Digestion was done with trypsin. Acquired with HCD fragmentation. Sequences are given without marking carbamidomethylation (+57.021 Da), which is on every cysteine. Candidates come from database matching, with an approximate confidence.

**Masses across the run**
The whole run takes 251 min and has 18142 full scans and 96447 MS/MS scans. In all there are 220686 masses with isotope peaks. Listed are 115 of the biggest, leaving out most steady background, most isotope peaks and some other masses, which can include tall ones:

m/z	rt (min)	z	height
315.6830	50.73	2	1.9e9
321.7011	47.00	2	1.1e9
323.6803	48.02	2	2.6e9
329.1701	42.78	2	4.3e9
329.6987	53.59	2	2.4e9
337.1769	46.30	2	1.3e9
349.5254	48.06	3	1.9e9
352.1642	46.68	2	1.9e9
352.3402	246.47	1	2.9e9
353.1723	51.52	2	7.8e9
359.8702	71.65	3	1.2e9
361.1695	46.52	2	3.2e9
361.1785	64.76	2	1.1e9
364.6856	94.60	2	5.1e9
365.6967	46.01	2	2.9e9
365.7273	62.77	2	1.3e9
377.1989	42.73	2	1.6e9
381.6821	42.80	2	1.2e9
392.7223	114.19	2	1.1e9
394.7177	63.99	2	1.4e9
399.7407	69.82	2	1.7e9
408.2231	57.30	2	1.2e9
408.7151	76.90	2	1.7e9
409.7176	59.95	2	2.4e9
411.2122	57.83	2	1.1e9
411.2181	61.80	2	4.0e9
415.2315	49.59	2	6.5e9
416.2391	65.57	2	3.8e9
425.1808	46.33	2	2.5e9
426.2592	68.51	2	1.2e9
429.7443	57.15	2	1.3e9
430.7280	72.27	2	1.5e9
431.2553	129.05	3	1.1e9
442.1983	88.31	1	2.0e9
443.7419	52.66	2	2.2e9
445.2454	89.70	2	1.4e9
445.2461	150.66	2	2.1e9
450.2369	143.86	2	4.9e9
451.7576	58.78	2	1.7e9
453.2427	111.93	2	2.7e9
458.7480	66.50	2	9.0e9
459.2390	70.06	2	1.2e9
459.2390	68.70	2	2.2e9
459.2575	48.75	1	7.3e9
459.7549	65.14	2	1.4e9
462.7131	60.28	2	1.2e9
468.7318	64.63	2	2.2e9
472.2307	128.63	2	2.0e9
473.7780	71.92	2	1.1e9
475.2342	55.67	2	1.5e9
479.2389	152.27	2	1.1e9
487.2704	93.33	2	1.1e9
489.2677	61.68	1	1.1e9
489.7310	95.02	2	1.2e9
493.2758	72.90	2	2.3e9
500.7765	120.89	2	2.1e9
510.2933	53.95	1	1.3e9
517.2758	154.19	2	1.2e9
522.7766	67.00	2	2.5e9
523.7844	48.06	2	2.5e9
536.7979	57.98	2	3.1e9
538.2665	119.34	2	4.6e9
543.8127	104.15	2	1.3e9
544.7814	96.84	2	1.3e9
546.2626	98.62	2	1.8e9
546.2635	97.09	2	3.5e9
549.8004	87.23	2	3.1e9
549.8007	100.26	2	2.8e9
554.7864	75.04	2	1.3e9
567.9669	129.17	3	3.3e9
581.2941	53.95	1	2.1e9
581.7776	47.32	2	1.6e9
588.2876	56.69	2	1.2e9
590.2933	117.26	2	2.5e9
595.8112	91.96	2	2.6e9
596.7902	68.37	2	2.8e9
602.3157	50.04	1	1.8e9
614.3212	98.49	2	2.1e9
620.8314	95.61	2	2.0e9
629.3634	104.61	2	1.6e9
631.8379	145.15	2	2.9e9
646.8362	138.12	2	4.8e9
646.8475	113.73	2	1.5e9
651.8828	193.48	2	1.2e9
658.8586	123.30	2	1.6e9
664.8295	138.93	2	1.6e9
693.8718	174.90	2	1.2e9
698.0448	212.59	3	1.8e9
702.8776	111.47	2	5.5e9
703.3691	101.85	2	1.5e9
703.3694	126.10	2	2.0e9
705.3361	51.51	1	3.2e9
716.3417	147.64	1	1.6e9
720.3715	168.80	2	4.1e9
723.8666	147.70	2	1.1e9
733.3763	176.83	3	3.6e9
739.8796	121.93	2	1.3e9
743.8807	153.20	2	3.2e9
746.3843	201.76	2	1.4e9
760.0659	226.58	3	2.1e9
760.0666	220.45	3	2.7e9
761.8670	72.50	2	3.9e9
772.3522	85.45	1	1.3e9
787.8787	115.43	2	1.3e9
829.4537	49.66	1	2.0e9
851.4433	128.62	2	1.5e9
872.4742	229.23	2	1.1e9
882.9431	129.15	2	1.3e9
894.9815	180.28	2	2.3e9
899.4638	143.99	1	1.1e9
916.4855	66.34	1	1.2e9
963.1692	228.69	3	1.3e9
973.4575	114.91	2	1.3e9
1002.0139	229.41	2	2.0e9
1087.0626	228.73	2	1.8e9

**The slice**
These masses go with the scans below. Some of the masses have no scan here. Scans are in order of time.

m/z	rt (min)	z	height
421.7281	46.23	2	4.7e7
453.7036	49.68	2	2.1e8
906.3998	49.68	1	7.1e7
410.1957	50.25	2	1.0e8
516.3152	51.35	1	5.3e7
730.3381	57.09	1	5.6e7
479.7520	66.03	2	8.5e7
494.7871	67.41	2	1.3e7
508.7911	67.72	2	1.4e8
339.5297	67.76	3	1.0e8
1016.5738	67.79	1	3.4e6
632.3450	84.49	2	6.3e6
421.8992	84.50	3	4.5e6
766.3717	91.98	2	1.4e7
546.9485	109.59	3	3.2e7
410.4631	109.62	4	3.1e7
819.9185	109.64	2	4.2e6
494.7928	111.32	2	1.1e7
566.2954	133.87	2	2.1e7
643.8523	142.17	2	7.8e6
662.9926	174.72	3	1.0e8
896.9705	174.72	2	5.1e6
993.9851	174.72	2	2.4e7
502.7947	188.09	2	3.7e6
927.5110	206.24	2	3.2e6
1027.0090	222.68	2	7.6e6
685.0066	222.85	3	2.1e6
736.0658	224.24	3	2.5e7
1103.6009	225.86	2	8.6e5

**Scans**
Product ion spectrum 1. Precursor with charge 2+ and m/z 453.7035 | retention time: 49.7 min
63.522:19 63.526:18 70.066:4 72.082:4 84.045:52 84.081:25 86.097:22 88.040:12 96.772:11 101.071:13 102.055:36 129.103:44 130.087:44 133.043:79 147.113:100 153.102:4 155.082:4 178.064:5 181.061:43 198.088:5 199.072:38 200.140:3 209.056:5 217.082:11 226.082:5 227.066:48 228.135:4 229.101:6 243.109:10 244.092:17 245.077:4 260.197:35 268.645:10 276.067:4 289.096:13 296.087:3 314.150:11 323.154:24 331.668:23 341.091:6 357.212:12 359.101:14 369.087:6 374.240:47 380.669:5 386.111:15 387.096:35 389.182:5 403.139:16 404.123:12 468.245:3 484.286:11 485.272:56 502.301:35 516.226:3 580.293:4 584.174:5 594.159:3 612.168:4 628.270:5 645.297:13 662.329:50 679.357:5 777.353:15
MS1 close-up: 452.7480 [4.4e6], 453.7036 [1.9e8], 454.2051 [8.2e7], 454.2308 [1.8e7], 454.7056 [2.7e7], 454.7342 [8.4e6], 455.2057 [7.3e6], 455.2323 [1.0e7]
Explained peaks:
m/z 147.113: y1+
m/z 133.043: imm. C(cam)
m/z 485.272: y4-NH3+
m/z 84.045: imm. E-H2O
m/z 662.329: y5+
m/z 227.066: b2-H2O+
m/z 374.240: y3+
m/z 129.103: y1-H2O+
m/z 130.087: y1-NH3+
m/z 102.055: a1+
m/z 387.096: b3-H2O+
m/z 260.197: y2+
m/z 502.301: y4+
m/z 84.081: imm. K-NH3
m/z 323.154: y5-NH3++
m/z 331.668: y5++
m/z 86.097: imm. L/I
m/z 403.139: int(CQN)
m/z 777.353: y6+
m/z 645.297: y5-NH3+
m/z 289.096: int(CQ)
m/z 101.071: imm. Q
m/z 404.123: int(DCQ)
m/z 88.040: imm. D
m/z 357.212: y3-NH3+
m/z 217.082: a2+
m/z 484.286: y4-H2O+
m/z 243.109: int(QN)
m/z 389.182: y6++
m/z 380.669: y6-NH3++
m/z 245.077: b2+
m/z 276.067: int(DC)
m/z 228.135: int(NL)
m/z 516.226: int(CQNL)
m/z 200.140: int(NL-CO)
Top hit: EDCQNLK 0.99

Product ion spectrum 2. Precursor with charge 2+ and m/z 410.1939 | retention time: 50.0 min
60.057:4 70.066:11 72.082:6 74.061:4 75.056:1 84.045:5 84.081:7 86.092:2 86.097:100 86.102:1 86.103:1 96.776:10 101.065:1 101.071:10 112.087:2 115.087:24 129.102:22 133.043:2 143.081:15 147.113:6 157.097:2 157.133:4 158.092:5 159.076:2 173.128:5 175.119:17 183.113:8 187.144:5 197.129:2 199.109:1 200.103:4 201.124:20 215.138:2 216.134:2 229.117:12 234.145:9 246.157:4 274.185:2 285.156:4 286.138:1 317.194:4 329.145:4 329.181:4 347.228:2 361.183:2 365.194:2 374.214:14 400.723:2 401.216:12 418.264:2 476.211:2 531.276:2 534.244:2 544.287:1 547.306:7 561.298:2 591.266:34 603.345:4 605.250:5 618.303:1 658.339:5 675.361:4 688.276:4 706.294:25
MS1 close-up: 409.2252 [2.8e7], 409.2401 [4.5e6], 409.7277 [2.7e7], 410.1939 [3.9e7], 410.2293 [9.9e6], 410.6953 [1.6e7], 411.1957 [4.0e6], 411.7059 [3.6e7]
Explained peaks:
m/z 86.097: imm. L/I
m/z 591.266: y6+
m/z 706.294: y7+
m/z 115.087: int(AA-CO)
m/z 201.124: a2+
m/z 175.119: y1+
m/z 143.081: int(AA)
m/z 374.214: y4+
m/z 229.117: b2+
m/z 158.092: y1-NH3+
m/z 246.157: y2+
m/z 688.276: y7-H2O+
m/z 200.103: int(GAA)
m/z 317.194: y3+
m/z 534.244: y5+
m/z 112.087: imm. R-NH3
m/z 133.043: imm. C(cam)
m/z 286.138: b3+
Top hit: LDGCGAAR 0.99

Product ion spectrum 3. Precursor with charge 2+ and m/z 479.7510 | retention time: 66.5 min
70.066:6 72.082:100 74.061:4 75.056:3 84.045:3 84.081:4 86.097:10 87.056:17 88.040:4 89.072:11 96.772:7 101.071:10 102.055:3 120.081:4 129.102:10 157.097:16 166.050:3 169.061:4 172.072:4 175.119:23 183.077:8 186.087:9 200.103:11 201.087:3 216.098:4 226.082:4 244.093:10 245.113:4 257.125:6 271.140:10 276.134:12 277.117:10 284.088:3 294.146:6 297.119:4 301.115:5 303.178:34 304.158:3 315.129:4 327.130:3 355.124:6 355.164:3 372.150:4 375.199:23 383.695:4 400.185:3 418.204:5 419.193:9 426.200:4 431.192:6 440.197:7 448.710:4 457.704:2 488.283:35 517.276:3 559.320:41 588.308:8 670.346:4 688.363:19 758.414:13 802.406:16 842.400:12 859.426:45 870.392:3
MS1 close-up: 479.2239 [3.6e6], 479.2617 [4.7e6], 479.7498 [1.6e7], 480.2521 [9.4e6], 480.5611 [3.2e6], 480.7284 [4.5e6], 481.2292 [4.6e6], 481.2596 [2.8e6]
Explained peaks:
m/z 72.082: imm. V
m/z 859.426: y8+
m/z 559.320: y5+
m/z 488.283: y4+
m/z 175.119: y1+
m/z 375.199: y3+
m/z 688.363: y6+
m/z 87.056: imm. N
m/z 157.097: b2+
m/z 802.406: y7+
m/z 842.400: y8-NH3+
m/z 244.093: int(NE)
m/z 129.102: a2+
m/z 86.097: imm. L/I
m/z 271.140: b3+
m/z 183.077: int(EA-H2O)
m/z 301.115: int(GNE)
m/z 315.129: int(NEA)
m/z 216.098: int(NE-CO)
m/z 172.072: int(GN)
m/z 297.119: int(NEA-H2O)
m/z 670.346: y6-H2O+
m/z 226.082: int(NE-H2O)
m/z 372.150: int(GNEA)
m/z 84.045: imm. E-H2O
m/z 201.087: int(EA)
m/z 102.055: imm. E
m/z 400.185: b4+
m/z 304.158: y2+
Top hit: VGNEALAER 0.99

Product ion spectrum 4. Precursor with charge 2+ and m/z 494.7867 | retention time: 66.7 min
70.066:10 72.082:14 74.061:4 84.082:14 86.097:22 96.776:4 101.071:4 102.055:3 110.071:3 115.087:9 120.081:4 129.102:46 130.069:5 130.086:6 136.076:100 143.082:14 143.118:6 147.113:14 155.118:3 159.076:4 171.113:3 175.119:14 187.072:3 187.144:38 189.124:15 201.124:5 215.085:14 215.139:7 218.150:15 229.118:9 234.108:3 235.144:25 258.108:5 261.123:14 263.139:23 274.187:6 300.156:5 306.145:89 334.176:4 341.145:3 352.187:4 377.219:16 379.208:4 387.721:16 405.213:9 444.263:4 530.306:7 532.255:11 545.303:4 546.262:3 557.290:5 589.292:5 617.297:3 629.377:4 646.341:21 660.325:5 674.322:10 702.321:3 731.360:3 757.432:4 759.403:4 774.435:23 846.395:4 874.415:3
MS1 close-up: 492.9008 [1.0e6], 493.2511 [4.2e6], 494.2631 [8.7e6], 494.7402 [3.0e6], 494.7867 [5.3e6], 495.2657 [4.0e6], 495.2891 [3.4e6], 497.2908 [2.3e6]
Explained peaks:
m/z 129.102: y1-H2O+
m/z 187.144: a2+
m/z 774.435: y7+
m/z 86.097: imm. L/I
m/z 646.341: y6+
m/z 387.721: y7++
m/z 218.150: y2+
m/z 84.082: imm. K-NH3
m/z 147.113: y1+
m/z 215.139: b2+
m/z 130.086: y1-NH3+
m/z 201.124: y2-NH3+
m/z 300.156: int(GEL)
m/z 379.208: y7-NH3++
m/z 74.061: a1+
m/z 444.263: y8++
m/z 102.055: imm. E
Top hit: TLKGELEAK 0.99

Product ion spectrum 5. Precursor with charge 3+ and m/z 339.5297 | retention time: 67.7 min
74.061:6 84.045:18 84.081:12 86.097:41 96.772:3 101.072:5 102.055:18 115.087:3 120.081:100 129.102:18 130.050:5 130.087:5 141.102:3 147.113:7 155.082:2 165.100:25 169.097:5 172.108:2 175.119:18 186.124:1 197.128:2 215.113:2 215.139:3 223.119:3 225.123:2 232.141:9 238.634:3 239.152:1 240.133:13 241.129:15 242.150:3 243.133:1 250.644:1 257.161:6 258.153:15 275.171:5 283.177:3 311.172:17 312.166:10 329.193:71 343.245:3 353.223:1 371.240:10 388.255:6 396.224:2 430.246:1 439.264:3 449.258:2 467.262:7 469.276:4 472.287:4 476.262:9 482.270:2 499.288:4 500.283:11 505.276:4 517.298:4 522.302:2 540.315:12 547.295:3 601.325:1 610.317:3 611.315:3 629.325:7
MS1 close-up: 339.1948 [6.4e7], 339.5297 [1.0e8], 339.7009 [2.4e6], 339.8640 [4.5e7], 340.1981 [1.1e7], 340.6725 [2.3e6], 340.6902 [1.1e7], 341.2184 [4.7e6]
Explained peaks:
m/z 86.097: imm. L/I
m/z 129.102: y1-H2O+
m/z 102.055: imm. E
m/z 84.045: imm. E-H2O
m/z 258.153: b2+
m/z 241.129: b2-NH3+
m/z 84.081: imm. K-NH3
m/z 500.283: b4+
m/z 371.240: b3+
m/z 147.113: y1+
m/z 629.325: b5+
m/z 257.161: y2-H2O+
m/z 74.061: y1++
m/z 388.255: y3+
m/z 101.072: imm. Q
m/z 275.171: y2+
m/z 130.087: y1-NH3+
m/z 499.288: y4-H2O+
m/z 517.298: y4+
m/z 472.287: a4+
m/z 611.315: b5-H2O+
m/z 343.245: a3+
m/z 482.270: b4-H2O+
m/z 449.258: y7-H2O++
m/z 186.124: b3++
m/z 250.644: b4++
Top hit: TRLEELQK 0.99

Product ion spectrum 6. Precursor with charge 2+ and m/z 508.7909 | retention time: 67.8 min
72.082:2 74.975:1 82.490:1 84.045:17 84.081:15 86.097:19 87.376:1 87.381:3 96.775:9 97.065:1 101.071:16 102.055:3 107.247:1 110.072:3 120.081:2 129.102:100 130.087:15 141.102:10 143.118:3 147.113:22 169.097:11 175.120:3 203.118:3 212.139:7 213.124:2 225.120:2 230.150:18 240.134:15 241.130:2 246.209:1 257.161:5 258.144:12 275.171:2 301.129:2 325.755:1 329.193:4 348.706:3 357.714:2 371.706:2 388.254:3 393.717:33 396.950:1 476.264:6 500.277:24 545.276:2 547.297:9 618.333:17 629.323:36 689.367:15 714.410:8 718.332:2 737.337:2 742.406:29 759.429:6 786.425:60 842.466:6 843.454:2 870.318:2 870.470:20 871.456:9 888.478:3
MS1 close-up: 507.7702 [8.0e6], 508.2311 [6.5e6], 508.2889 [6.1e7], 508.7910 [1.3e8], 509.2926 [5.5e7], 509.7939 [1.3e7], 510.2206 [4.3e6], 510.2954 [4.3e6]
The same neutral mass as scan 5, in a different charge state and at about the same time. Shared peaks include scan 5's b4+, b5+, y1+, y2+ and y3+.
Explained peaks:
m/z 129.102: y1-H2O+
m/z 629.323: b5+
m/z 742.406: b6+
m/z 500.277: b4+
m/z 147.113: y1+
m/z 870.470: b7+
m/z 86.097: imm. L/I
m/z 84.045: imm. E-H2O
m/z 101.071: imm. Q
m/z 84.081: imm. K-NH3
m/z 130.087: y1-NH3+
m/z 258.144: y2-NH3+
m/z 714.410: a6+
m/z 842.466: a7+
m/z 759.429: y6+
m/z 257.161: y2-H2O+
m/z 102.055: imm. E
m/z 388.254: y3+
m/z 371.706: b6++
m/z 241.130: b2-NH3+
m/z 275.171: y2+
Top hit: TRLEELQK 0.99

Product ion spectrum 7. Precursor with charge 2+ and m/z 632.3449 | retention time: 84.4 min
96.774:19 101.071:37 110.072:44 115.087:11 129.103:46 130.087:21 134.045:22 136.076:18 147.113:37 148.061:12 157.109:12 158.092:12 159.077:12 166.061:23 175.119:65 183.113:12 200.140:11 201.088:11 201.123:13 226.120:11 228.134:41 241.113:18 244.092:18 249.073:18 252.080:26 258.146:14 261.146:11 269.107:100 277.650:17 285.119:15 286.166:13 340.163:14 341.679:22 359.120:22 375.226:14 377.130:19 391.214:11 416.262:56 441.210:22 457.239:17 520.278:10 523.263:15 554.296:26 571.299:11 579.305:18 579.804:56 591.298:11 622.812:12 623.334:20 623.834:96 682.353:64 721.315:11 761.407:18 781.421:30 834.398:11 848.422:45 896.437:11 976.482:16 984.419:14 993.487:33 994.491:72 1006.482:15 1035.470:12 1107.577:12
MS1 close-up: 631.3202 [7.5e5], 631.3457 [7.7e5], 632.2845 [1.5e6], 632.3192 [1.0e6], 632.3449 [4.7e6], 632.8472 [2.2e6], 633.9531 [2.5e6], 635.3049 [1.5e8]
Explained peaks:
m/z 623.834: precursor-NH3++
m/z 175.119: y1+
m/z 416.262: y3+
m/z 848.422: b7+
m/z 101.071: imm. Q
m/z 554.296: y9++
m/z 623.334: precursor-H2O++
m/z 136.076: imm. Y
m/z 976.482: b8+
m/z 1107.577: y9+
m/z 158.092: y1-NH3+
m/z 157.109: y1-H2O+
m/z 391.214: b3+
Top hit: RAYITQDQIR 0.98

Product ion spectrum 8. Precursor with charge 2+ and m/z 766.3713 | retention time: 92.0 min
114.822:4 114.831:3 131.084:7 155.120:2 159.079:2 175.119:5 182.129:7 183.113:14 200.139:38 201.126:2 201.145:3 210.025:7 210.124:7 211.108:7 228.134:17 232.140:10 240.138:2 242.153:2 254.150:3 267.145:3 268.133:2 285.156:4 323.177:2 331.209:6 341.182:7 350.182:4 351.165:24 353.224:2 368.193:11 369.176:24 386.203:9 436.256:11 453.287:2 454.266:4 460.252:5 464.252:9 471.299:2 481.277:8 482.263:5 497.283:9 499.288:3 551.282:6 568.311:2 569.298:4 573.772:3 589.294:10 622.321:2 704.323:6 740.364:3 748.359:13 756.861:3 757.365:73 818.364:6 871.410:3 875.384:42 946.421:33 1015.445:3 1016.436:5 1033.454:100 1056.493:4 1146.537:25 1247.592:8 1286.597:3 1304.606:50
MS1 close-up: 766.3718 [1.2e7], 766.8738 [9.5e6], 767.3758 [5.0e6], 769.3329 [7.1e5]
Explained peaks:
m/z 1033.454: y10+
m/z 757.365: precursor-H2O++
m/z 1304.606: y13+
m/z 875.384: y8+
m/z 200.139: a2+
m/z 946.421: y9+
m/z 1146.537: y11+
m/z 369.176: b4-NH3+
m/z 228.134: b2+
m/z 368.193: b4-H2O+
m/z 589.294: y5+
m/z 232.140: y2+
m/z 386.203: b4+
m/z 481.277: b5-H2O+
m/z 1247.592: y12+
m/z 210.124: b2-H2O+
m/z 211.108: b2-NH3+
m/z 331.209: y3+
m/z 818.364: y7+
m/z 704.323: y6+
m/z 175.119: y1+
m/z 482.263: b5-NH3+
m/z 460.252: y4+
m/z 1016.436: y10-NH3+
m/z 285.156: b3+
m/z 569.298: b6-NH3+
m/z 1286.597: y13-H2O+
m/z 1015.445: y10-H2O+
m/z 573.772: y11++
m/z 267.145: b3-H2O+
m/z 201.145: a2+ iso1
m/z 499.288: b5+
m/z 268.133: b3-NH3+
m/z 568.311: b6-H2O+
Top hit: QVGTISAGNDEEVGR 0.99

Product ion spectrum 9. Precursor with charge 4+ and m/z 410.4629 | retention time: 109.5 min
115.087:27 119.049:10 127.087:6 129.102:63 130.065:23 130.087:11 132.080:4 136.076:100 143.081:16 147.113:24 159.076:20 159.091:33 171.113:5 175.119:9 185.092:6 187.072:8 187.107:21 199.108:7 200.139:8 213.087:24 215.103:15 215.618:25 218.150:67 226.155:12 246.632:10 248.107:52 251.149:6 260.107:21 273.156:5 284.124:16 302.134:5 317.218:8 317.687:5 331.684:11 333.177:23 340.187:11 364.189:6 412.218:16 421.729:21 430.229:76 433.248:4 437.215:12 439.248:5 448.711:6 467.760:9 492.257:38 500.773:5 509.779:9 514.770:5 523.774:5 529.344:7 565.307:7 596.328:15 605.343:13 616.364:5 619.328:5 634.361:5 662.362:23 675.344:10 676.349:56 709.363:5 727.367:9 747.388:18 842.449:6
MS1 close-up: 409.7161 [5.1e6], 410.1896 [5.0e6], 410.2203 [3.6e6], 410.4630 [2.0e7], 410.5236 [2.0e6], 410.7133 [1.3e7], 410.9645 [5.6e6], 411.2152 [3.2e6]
Explained peaks:
m/z 136.076: imm. Y
m/z 430.229: y4+
m/z 218.150: y2+
m/z 129.102: y1-H2O+
m/z 159.091: imm. W
m/z 215.618: y4++
m/z 147.113: y1+
m/z 213.087: int(PD)
m/z 333.177: y3+
m/z 662.362: b6+
m/z 421.729: b8-H2O++
m/z 159.076: int(AD-CO)
m/z 412.218: b4+
m/z 284.124: int(PDA)
m/z 226.155: b2+
m/z 437.215: int(ADIH)
m/z 130.087: y1-NH3+
m/z 331.684: b6++
m/z 200.139: y2-H2O+
m/z 187.072: int(AD)
m/z 199.108: int(PT)
m/z 185.092: int(PD-CO)
m/z 842.449: b8-H2O+
m/z 251.149: int(IH)
m/z 514.770: b9-H2O++
m/z 523.774: b9++
m/z 171.113: int(PT-CO)
Top hit: PKADIHPTWYPDAK 0.80; else AKPDIHPTWYPDAK 0.20

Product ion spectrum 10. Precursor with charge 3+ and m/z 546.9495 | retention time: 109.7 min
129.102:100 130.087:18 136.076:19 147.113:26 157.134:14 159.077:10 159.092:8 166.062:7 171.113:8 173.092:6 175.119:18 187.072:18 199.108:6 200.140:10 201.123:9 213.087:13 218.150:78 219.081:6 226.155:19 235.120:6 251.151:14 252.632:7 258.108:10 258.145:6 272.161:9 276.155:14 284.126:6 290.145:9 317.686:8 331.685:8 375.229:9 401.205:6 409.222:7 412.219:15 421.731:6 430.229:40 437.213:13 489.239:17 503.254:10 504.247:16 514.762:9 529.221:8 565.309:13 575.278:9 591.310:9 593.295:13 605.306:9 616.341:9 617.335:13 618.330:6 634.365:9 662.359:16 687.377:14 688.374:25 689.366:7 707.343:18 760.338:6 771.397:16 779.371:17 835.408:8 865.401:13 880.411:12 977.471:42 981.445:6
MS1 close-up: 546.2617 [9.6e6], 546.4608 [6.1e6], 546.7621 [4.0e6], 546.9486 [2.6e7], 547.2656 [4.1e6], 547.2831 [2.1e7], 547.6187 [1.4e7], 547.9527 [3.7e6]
Explained peaks:
m/z 129.102: y1-H2O+
m/z 218.150: y2+
m/z 977.471: y8+
m/z 430.229: y4+
m/z 147.113: y1+
m/z 226.155: b2+
m/z 136.076: imm. Y
m/z 707.343: y12++
m/z 187.072: int(AD)
m/z 130.087: y1-NH3+
m/z 489.239: y8++
m/z 779.371: y6+
m/z 771.397: y13++
m/z 662.359: b6+
m/z 412.219: b4+
m/z 251.151: int(IH)
m/z 437.213: int(ADIH)
m/z 593.295: y5+
m/z 213.087: int(PD)
m/z 159.077: int(AD-CO)
m/z 200.140: y2-H2O+
m/z 201.123: y2-NH3+
m/z 605.306: b10++
m/z 634.365: a6+
m/z 575.278: y5-H2O+
m/z 171.113: int(PT-CO)
m/z 331.685: b6++
m/z 159.092: imm. W
m/z 199.108: int(PT)
m/z 421.731: b8-H2O++
m/z 235.120: int(HP)
m/z 284.126: int(PDA)
Top hit: PKADIHPTWYPDAK 0.99

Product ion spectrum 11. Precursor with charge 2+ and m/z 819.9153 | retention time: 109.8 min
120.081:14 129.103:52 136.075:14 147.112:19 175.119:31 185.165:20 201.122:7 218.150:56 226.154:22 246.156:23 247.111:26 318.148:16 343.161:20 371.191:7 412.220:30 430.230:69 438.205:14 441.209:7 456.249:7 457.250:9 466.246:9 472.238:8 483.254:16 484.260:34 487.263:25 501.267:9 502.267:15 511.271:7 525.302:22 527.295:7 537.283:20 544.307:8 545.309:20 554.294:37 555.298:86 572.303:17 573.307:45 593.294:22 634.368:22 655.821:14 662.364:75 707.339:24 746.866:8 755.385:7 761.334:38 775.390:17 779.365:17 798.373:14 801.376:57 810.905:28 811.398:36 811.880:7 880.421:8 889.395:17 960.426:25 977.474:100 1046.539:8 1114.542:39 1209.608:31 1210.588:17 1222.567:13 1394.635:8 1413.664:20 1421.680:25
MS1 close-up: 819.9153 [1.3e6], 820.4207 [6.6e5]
Same neutral mass as scan 10, in a different charge state and at about the same time. The peaks in common include scan 10's b6+, y1+, y2+, y4+, y5+, y6+, y8+ and y12++.
Explained peaks:
m/z 977.474: y8+
m/z 662.364: b6+
m/z 430.230: y4+
m/z 218.150: y2+
m/z 129.103: y1-H2O+
m/z 1114.542: y9+
m/z 811.398: precursor-NH3++
m/z 1209.608: b10+
m/z 412.220: b4+
m/z 810.905: precursor-H2O++
m/z 1421.680: b12+
m/z 707.339: y12++
m/z 634.368: a6+
m/z 226.154: b2+
m/z 593.294: y5+
m/z 525.302: b5+
m/z 1413.664: y12+
m/z 147.112: y1+
m/z 1210.588: y10-NH3+
m/z 779.365: y6+
m/z 136.075: imm. Y
m/z 880.421: y7+
m/z 746.866: b13++
m/z 1046.539: b9+
m/z 201.122: y2-NH3+
Top hit: PKADIHPTWYPDAK 0.90

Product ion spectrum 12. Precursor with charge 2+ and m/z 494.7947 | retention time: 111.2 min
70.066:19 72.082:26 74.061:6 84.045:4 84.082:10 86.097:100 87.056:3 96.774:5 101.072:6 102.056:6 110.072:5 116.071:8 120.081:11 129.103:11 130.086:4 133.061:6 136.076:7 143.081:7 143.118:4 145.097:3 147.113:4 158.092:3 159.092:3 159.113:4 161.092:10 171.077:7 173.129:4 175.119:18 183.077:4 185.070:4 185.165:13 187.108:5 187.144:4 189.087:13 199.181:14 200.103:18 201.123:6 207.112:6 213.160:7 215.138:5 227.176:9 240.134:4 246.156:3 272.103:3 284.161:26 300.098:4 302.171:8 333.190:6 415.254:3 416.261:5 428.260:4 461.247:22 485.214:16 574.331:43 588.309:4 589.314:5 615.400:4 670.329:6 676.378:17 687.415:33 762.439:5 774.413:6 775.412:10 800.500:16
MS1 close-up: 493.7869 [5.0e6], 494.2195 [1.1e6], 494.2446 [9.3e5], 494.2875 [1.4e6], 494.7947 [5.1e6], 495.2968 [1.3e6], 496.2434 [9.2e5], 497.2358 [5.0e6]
Explained peaks:
m/z 86.097: imm. L/I
m/z 574.331: y5+
m/z 687.415: y6+
m/z 284.161: b3-H2O+
m/z 461.247: y4+
m/z 175.119: y1+
m/z 800.500: y7+
m/z 199.181: int(LL-CO)
m/z 189.087: b2+
m/z 161.092: a2+
m/z 227.176: int(LL)
m/z 302.171: b3+
m/z 171.077: b2-H2O+
m/z 101.072: imm. Q
m/z 333.190: y3+
m/z 74.061: imm. T
m/z 215.138: int(TL)
m/z 84.045: imm. Q-NH3
m/z 187.144: int(TL-CO)
m/z 415.254: b4+
m/z 158.092: y1-NH3+
m/z 246.156: y2+
Top hit: STLLLQSAR 0.99

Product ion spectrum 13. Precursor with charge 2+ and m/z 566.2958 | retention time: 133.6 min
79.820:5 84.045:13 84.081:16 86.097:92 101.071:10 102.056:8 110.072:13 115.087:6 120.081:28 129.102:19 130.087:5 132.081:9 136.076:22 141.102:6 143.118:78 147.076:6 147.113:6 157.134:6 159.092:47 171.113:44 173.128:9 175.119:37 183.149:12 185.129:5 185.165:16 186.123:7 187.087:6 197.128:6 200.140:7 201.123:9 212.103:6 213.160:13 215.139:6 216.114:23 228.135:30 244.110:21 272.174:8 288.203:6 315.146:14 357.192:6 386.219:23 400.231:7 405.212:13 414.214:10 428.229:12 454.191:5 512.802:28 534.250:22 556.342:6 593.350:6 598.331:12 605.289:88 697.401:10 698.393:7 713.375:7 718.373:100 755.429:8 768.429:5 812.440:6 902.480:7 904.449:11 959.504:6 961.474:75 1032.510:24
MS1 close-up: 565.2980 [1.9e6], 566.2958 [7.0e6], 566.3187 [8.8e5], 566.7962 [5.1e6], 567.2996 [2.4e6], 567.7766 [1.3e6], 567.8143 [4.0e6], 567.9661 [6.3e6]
Explained peaks:
m/z 718.373: y6+
m/z 86.097: imm. L/I
m/z 605.289: y5+
m/z 143.118: a2+
m/z 961.474: y8+
m/z 159.092: imm. W
m/z 171.113: b2+
m/z 175.119: y1+
m/z 228.135: b3+
m/z 1032.510: y9+
m/z 216.114: int(GW-CO)
m/z 386.219: a4+
m/z 534.250: y4+
m/z 244.110: int(GW)
m/z 315.146: int(AGW)
m/z 84.045: imm. E-H2O
m/z 405.212: y3+
m/z 598.331: b6+
m/z 428.229: int(AGWL)
m/z 904.449: y7+
m/z 414.214: b4+
m/z 102.056: imm. E
m/z 200.140: a3+
m/z 157.134: int(LA-CO)
m/z 357.192: int(GWL)
m/z 185.129: int(LA)
Top hit: VAGWLAETER 0.99

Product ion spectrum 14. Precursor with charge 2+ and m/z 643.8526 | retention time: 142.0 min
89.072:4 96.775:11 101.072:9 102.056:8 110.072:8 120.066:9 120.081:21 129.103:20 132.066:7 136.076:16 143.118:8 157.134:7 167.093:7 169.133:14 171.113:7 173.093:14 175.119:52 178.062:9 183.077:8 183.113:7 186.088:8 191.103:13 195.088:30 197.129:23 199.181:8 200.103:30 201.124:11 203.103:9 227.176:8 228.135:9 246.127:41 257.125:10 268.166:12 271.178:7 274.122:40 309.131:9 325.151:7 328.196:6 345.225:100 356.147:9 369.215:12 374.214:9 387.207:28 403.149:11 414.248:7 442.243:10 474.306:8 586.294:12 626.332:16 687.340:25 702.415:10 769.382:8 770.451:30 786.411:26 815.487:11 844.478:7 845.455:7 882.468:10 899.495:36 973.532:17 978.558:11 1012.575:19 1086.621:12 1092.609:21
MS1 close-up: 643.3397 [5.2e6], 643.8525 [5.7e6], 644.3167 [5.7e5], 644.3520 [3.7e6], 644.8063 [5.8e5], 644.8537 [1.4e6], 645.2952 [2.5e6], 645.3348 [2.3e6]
Explained peaks:
m/z 175.119: y1+
m/z 246.127: a2+
m/z 274.122: b2+
m/z 899.495: y8+
m/z 387.207: b3+
m/z 786.411: y7+
m/z 687.340: y6+
m/z 1012.575: y9+
m/z 586.294: y5+
m/z 882.468: y8-NH3+
m/z 374.214: y3+
m/z 101.072: imm. Q
m/z 769.382: y7-NH3+
Top hit: CLILVTPDAQR isolated at M+1 0.99

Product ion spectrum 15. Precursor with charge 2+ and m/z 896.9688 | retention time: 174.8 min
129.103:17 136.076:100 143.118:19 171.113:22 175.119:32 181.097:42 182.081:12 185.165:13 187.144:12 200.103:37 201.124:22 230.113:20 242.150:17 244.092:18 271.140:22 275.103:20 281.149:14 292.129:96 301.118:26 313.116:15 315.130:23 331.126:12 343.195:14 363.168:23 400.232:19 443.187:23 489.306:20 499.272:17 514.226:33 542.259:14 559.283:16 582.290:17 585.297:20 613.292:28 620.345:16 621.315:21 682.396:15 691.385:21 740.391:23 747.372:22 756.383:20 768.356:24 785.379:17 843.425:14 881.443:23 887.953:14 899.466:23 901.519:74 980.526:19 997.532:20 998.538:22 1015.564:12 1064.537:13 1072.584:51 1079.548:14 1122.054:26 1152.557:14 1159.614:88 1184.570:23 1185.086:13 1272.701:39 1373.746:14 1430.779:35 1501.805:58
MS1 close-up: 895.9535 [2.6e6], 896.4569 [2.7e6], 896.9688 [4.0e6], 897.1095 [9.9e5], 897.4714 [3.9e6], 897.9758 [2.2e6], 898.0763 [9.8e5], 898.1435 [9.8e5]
Explained peaks:
m/z 136.076: imm. Y
m/z 292.129: b2+
m/z 1159.614: y12+
m/z 901.519: y9+
m/z 1501.805: y16+
m/z 1072.584: y11+
m/z 1272.701: y13+
m/z 200.103: int(QA)
m/z 1430.779: y15+
m/z 363.168: b3+
m/z 201.124: int(LS)
m/z 171.113: int(GI)
m/z 998.538: y10-NH3+
m/z 691.385: y7+
m/z 230.113: int(AGT)
m/z 489.306: y5+
m/z 275.103: b2-NH3+
m/z 143.118: int(GI-CO)
m/z 242.150: int(AGI)
m/z 129.103: y1-H2O+
m/z 620.345: y6+
m/z 887.953: precursor-H2O++
m/z 343.195: int(AGTL)
m/z 1373.746: y14+
m/z 1015.564: y10+
Top hit: YQAGTLSGNPLAMTAGIK 0.99

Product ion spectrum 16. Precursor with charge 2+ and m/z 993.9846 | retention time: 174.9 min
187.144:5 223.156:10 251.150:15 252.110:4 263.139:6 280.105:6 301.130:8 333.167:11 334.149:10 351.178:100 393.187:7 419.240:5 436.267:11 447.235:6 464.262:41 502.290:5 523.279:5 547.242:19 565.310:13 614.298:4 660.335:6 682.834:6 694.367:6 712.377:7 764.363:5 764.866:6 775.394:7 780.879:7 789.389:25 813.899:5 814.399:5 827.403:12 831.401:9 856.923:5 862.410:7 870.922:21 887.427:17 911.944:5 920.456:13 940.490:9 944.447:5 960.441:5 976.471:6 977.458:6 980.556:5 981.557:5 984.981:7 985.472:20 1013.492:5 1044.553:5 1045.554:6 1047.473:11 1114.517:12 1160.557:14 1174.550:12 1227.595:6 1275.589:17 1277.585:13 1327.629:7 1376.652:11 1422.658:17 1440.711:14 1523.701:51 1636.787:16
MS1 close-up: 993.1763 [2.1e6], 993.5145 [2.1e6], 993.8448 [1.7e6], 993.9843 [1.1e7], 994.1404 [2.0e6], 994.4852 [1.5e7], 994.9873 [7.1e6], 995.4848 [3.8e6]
Explained peaks:
m/z 351.178: b3+
m/z 1523.701: y13+
m/z 464.262: b4+
m/z 789.389: b14++
m/z 870.922: b15++
m/z 985.472: precursor-NH3++
m/z 1275.589: y11+
m/z 1422.658: y12+
m/z 887.427: y15++
m/z 1636.787: y14+
m/z 251.150: int(HI)
m/z 1440.711: b13+
m/z 1160.557: y10+
m/z 565.310: b5+
m/z 920.456: b16++
m/z 827.403: b7+
m/z 333.167: b3-H2O+
m/z 1047.473: y9+
m/z 436.267: a4+
m/z 223.156: int(HI-CO)
m/z 334.149: b3-NH3+
m/z 831.401: y7+
m/z 940.490: b8+
m/z 301.130: int(HY)
m/z 712.377: b6+
m/z 780.879: b14-NH3++
m/z 984.981: precursor-H2O++
m/z 1327.629: b12+
m/z 862.410: b15-NH3++
m/z 447.235: b4-NH3+
m/z 694.367: b6-H2O+
m/z 263.139: int(YV)
m/z 660.335: y5+
m/z 944.447: y16++
m/z 960.441: y8+
m/z 911.944: b16-NH3++
m/z 252.110: int(NH)
Top hit: VNHITFDLSEGNLHYVE 0.99

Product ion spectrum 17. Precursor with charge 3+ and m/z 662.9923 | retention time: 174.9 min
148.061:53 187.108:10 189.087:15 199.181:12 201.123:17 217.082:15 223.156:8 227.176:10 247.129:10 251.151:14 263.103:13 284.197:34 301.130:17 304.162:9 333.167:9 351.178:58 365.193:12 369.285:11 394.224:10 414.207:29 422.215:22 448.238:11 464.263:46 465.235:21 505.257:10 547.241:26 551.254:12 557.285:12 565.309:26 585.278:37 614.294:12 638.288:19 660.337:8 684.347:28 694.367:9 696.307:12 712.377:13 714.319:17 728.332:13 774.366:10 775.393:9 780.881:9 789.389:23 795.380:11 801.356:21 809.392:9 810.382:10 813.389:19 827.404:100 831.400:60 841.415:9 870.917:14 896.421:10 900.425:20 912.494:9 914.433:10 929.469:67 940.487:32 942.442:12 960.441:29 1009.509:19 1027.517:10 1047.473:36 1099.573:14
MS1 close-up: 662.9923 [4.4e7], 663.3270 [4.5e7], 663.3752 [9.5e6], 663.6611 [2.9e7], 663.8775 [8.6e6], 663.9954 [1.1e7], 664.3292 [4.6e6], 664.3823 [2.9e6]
The same neutral mass as scan 16, at another charge and at about the same time. The peaks in common include scan 16's b7+, b8+, b14++, b15++, y5+, y7+, y8+ and y9+.
Explained peaks:
m/z 827.404: b7+
m/z 831.400: y7+
m/z 351.178: b3+
m/z 148.061: y1+
m/z 464.263: b4+
m/z 1047.473: y9+
m/z 940.487: b8+
m/z 414.207: b7++
m/z 960.441: y8+
m/z 565.309: b5+
m/z 789.389: b14++
m/z 422.215: int(GNLH)
m/z 813.389: y7-H2O+
m/z 1009.509: b9-H2O+
m/z 301.130: int(HY)
m/z 201.123: int(LS)
m/z 189.087: int(SE-CO)
m/z 217.082: int(SE)
m/z 251.151: int(HI)
m/z 870.917: b15++
m/z 263.103: int(FD)
m/z 712.377: b6+
m/z 365.193: int(NHI)
m/z 247.129: y2+
m/z 810.382: b7-NH3+
m/z 1027.517: b9+
m/z 505.257: b9-H2O++
m/z 333.167: b3-H2O+
m/z 694.367: b6-H2O+
m/z 912.494: a8+
m/z 809.392: b7-H2O+
m/z 780.881: b14-NH3++
m/z 660.337: y5+
m/z 223.156: int(HI-CO)
Top hit: VNHITFDLSEGNLHYVE 0.99

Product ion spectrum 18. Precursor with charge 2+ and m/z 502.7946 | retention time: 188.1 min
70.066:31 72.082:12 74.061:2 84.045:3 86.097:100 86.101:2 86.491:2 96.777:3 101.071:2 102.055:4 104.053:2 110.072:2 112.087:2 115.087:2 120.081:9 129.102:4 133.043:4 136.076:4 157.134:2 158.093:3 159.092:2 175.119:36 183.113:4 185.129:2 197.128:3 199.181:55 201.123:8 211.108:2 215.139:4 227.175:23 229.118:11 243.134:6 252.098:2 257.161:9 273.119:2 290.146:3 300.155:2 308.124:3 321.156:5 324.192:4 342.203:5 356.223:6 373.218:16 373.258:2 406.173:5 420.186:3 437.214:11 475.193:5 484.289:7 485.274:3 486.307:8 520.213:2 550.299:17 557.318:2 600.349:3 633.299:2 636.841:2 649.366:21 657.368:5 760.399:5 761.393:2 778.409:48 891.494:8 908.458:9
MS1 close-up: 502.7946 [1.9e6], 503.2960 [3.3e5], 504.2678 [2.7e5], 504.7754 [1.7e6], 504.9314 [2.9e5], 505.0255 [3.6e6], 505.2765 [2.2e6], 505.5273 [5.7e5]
Explained peaks:
m/z 86.097: imm. L/I
m/z 199.181: a2+
m/z 778.409: y6+
m/z 175.119: y1+
m/z 227.175: b2+
m/z 649.366: y5+
m/z 550.299: y4+
m/z 72.082: imm. V
m/z 229.118: int(EV)
m/z 437.214: y3+
m/z 120.081: imm. F
m/z 891.494: y7+
m/z 201.123: int(EV-CO)
m/z 243.134: int(LE)
m/z 760.399: y6-H2O+
m/z 342.203: int(LEV)
m/z 215.139: int(LE-CO)
m/z 324.192: int(LEV-H2O)
m/z 102.055: imm. E
m/z 158.093: y1-NH3+
m/z 84.045: imm. E-H2O
m/z 290.146: y2+
m/z 420.186: y3-NH3+
m/z 112.087: imm. R-NH3
m/z 211.108: int(EV-H2O)
m/z 273.119: y2-NH3+
Top hit: LLEVIFDR 0.99

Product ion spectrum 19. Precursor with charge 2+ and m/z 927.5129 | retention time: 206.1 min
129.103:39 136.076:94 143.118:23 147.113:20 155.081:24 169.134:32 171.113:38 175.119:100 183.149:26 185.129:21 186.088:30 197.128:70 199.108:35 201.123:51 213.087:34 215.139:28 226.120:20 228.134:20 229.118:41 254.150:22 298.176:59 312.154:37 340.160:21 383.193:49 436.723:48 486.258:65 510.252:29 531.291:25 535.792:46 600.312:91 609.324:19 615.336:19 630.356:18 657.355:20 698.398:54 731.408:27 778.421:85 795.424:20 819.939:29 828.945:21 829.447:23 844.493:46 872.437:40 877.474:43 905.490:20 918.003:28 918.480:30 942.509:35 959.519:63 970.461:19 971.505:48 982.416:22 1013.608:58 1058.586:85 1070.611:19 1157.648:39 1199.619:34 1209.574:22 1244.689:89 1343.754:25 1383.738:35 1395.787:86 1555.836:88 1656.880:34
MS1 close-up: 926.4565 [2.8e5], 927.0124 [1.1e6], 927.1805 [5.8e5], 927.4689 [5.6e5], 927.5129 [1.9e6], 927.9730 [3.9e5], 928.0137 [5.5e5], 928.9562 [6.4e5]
Explained peaks:
m/z 175.119: y1+
m/z 1244.689: y11+
m/z 1555.836: y14+
m/z 1058.586: y9+
m/z 778.421: y14++
m/z 197.128: b2+
m/z 959.519: y8+
m/z 298.176: b3+
m/z 201.123: int(TV)
m/z 844.493: y7+
m/z 877.474: y16++
m/z 229.118: int(DL)
m/z 1157.648: y10+
m/z 171.113: int(PT-CO)
m/z 312.154: int(PN(+0.98)V)
m/z 199.108: int(PT)
m/z 1656.880: y15+
m/z 213.087: int(PN(+0.98))
m/z 169.134: a2+
m/z 510.252: b5+
m/z 819.939: y15-H2O++
m/z 215.139: int(LT)
m/z 918.003: precursor-H2O++
m/z 731.408: y6+
m/z 531.291: y4+
m/z 1343.754: y12+
m/z 829.447: y15++ iso1
m/z 828.945: y15++
m/z 795.424: b8+
m/z 228.134: int(NL)
m/z 609.324: b6+
m/z 630.356: y5+
Top hit: VPTPN(+0.98)VSVVDLTVNLER isolated at M+1 0.90

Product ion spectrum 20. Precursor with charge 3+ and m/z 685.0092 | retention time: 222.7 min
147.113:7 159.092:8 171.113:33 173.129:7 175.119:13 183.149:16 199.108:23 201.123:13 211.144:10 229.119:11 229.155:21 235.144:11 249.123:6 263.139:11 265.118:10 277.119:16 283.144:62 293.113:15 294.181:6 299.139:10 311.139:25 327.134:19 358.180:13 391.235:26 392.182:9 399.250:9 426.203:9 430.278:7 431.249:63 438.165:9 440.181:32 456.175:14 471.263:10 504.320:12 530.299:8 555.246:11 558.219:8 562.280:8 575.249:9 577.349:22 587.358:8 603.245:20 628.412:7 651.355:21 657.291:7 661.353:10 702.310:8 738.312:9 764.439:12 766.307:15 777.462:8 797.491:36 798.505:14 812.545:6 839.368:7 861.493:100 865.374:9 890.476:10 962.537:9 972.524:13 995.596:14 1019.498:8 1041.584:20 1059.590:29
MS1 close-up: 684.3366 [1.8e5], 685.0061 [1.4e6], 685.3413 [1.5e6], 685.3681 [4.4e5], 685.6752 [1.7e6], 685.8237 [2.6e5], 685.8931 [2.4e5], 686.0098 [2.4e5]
Explained peaks:
m/z 861.493: y7+
m/z 431.249: y7++
m/z 283.144: a2+
m/z 797.491: y7-CH4SO+
m/z 171.113: int(PT-CO)
m/z 440.181: b3+
m/z 1059.590: y9+
m/z 391.235: y3+
m/z 311.139: b2+
m/z 199.108: int(PT)
m/z 651.355: y5+
m/z 1041.584: y9-H2O+
m/z 603.245: b4+
m/z 327.134: int(YY)
m/z 183.149: int(PI-CO)
m/z 277.119: int(FE)
m/z 293.113: int(EY)
m/z 766.307: b5+
m/z 456.175: int(EYY)
m/z 995.596: y9-CH4SO+
m/z 358.180: int(PIM(+15.99))
m/z 201.123: int(VE-CO)
m/z 764.439: y6+
m/z 504.320: y4+
m/z 263.139: int(YV)
m/z 235.144: int(YV-CO)
m/z 555.246: int(EYYV)
m/z 229.119: int(VE)
m/z 265.118: int(EY-CO)
m/z 471.263: int(PIM(+15.99)L)
m/z 211.144: int(PI)
m/z 299.139: int(YY-CO)
m/z 438.165: int(EYY-H2O)
m/z 426.203: int(YYV)
m/z 575.249: a4+
m/z 392.182: int(YVE)
m/z 962.537: y8+
m/z 738.312: a5+
m/z 399.250: y7-CH4SO++
m/z 865.374: b6+
m/z 530.299: y9++
m/z 587.358: y5-CH4SO+
m/z 147.113: y1+
m/z 249.123: int(FE-CO)
m/z 294.181: y2+
Top hit: YFEYYVEPTPIM(+15.99)LPFK 0.99

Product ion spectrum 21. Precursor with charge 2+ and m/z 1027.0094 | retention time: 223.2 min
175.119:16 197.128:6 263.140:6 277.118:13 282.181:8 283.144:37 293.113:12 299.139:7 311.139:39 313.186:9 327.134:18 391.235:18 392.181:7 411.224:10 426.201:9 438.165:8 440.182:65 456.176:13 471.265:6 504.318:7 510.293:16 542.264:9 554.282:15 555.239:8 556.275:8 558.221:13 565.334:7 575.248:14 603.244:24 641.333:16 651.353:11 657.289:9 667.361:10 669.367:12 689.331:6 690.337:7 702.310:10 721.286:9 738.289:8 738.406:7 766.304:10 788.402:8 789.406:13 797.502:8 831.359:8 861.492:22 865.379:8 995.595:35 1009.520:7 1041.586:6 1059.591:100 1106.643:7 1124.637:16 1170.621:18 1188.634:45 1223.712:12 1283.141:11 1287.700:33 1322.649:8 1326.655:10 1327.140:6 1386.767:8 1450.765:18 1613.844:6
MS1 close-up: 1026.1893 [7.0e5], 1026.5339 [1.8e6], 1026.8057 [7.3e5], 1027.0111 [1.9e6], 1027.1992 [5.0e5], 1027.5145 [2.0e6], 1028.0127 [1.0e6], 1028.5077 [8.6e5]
The same neutral mass as scan 20, at another charge. Shared peaks include that scan's b4+, b5+, b6+, y3+, y4+, y5+, y7+ and y9+.
Explained peaks:
m/z 1059.591: y9+
m/z 440.182: b3+
m/z 1188.634: y10+
m/z 311.139: b2+
m/z 283.144: a2+
m/z 995.595: y9-CH4SO+
m/z 1287.700: y11+
m/z 603.244: b4+
m/z 861.492: y7+
m/z 1170.621: y10-H2O+
m/z 1450.765: y12+
m/z 391.235: y3+
m/z 327.134: int(YY)
m/z 1124.637: y10-CH4SO+
m/z 575.248: a4+
m/z 277.118: int(FE)
m/z 456.176: int(EYY)
m/z 669.367: int(PTPIM(+15.99)L)
m/z 1223.712: y11-CH4SO+
m/z 293.113: int(EY)
m/z 651.353: y5+
m/z 766.304: b5+
m/z 426.201: int(YYV)
m/z 438.165: int(EYY-H2O)
m/z 865.379: b6+
m/z 1386.767: y12-CH4SO+
m/z 504.318: y4+
m/z 299.139: int(YY-CO)
m/z 392.181: int(YVE)
m/z 263.140: int(YV)
m/z 471.265: int(PIM(+15.99)L)
m/z 1041.586: y9-H2O+
Top hit: YFEYYVEPTPIM(+15.99)LPFK 0.99

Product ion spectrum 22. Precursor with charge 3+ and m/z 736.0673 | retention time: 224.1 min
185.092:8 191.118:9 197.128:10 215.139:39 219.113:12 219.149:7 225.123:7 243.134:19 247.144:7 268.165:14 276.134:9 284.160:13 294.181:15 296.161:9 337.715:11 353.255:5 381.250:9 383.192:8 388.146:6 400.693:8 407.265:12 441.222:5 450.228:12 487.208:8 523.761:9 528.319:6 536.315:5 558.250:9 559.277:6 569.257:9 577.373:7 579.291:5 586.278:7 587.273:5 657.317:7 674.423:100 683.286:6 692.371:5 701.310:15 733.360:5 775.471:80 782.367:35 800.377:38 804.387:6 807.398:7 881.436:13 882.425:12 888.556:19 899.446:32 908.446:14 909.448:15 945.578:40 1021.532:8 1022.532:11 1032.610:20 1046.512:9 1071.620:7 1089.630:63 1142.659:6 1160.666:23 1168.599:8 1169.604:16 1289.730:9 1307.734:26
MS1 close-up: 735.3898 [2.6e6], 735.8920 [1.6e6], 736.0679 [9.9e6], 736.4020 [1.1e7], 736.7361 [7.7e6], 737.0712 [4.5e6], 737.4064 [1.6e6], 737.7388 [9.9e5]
Explained peaks:
m/z 674.423: y6+
m/z 775.471: y7+
m/z 1089.630: y11+
m/z 945.578: y9+
m/z 215.139: a2+
m/z 800.377: b8+
m/z 782.367: b8-H2O+
m/z 899.446: b9+
m/z 1307.734: y13+
m/z 1160.666: y12+
m/z 1032.610: y10+
m/z 888.556: y8+
m/z 243.134: b2+
m/z 294.181: y2+
m/z 701.310: b7+
m/z 268.165: int(PGL)
m/z 881.436: b9-H2O+
m/z 407.265: y3+
m/z 882.425: b9-NH3+
m/z 219.113: int(FA)
m/z 337.715: y6++
m/z 296.161: b3-H2O+
m/z 569.257: b6-H2O+
m/z 191.118: int(FA-CO)
m/z 381.250: int(PGLL)
m/z 1289.730: y13-H2O+
m/z 1046.512: b10+
m/z 276.134: int(FAG)
m/z 383.192: b4-H2O+
m/z 247.144: int(VF)
m/z 1071.620: y11-H2O+
m/z 225.123: b2-H2O+
m/z 577.373: y5+
m/z 219.149: int(VF-CO)
m/z 388.146: int(SGEN)
m/z 528.319: int(PGLLF)
m/z 1142.659: y12-H2O+
m/z 536.315: y11-H2O++
m/z 587.273: b6+
Top hit: ELASGENVVFAGSGITPGLLFK 0.99

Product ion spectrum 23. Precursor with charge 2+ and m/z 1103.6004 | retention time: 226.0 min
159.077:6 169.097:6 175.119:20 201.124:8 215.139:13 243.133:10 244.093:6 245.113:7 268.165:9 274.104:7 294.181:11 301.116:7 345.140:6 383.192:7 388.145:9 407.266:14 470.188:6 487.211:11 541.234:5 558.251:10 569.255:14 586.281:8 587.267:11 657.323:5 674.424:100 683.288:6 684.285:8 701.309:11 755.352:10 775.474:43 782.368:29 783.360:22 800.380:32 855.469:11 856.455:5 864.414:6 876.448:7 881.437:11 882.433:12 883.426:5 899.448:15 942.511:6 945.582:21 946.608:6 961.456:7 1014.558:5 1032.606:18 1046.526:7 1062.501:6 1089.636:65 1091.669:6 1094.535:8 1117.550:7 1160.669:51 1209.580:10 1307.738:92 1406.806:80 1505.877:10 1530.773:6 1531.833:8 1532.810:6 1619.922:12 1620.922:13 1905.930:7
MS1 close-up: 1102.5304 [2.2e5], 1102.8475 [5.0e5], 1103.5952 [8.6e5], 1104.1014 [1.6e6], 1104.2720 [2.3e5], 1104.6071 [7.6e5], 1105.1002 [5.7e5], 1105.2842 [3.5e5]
The same neutral mass as scan 22, at another charge, but 2 min later. The peaks in common include that scan's y3+, y6+, y7+, y9+, y10+, y11+, y12+ and y13+.
Explained peaks:
m/z 674.424: y6+
m/z 1307.738: y13+
m/z 1406.806: y14+
m/z 1089.636: y11+
m/z 1160.669: y12+
m/z 775.474: y7+
m/z 800.380: b8+
m/z 782.368: b8-H2O+
m/z 783.360: b8-NH3+
m/z 945.582: y9+
m/z 1032.606: y10+
m/z 899.448: b9+
m/z 407.266: y3+
m/z 569.255: b6-H2O+
m/z 215.139: a2+
m/z 1620.922: y16+ iso1
m/z 882.433: b9-NH3+
m/z 1619.922: y16+
m/z 294.181: y2+
m/z 587.267: b6+
m/z 701.309: b7+
m/z 881.437: b9-H2O+
m/z 1505.877: y15+
m/z 243.133: b2+
m/z 268.165: int(PGL)
m/z 388.145: int(SGEN)
m/z 684.285: b7-NH3+
m/z 1117.550: b11+
m/z 383.192: b4-H2O+
m/z 1046.526: b10+
m/z 301.116: int(GEN)
m/z 274.104: int(SGE)
m/z 159.077: int(AS)
m/z 345.140: int(ASGE)
m/z 244.093: int(EN)
Top hit: ELASGENVVFAGSGITPGLLFK 0.99

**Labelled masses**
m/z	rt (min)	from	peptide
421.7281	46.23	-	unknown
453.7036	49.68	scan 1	EDCQNLK
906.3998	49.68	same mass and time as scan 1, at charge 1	EDCQNLK
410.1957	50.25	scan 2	LDGCGAAR
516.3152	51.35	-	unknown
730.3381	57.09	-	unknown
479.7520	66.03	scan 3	VGNEALAER
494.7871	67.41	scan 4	TLKGELEAK
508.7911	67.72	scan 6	TRLEELQK
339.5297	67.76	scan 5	TRLEELQK
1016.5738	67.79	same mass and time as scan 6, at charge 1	TRLEELQK
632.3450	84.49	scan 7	RAYITQDQIR
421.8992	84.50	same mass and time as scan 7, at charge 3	RAYITQDQIR
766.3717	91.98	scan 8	QVGTISAGNDEEVGR
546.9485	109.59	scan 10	PKADIHPTWYPDAK
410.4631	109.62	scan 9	PKADIHPTWYPDAK (uncertain)
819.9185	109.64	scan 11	PKADIHPTWYPDAK
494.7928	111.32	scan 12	STLLLQSAR
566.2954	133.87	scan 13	VAGWLAETER
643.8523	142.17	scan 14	CLILVTPDAQR isolated at M+1
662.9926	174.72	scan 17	VNHITFDLSEGNLHYVE
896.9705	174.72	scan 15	YQAGTLSGNPLAMTAGIK
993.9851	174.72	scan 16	VNHITFDLSEGNLHYVE
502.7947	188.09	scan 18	LLEVIFDR
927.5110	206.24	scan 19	VPTPN(+0.98)VSVVDLTVNLER isolated at M+1
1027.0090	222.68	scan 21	YFEYYVEPTPIM(+15.99)LPFK
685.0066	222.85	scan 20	YFEYYVEPTPIM(+15.99)LPFK
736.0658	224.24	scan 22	ELASGENVVFAGSGITPGLLFK
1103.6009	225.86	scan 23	ELASGENVVFAGSGITPGLLFK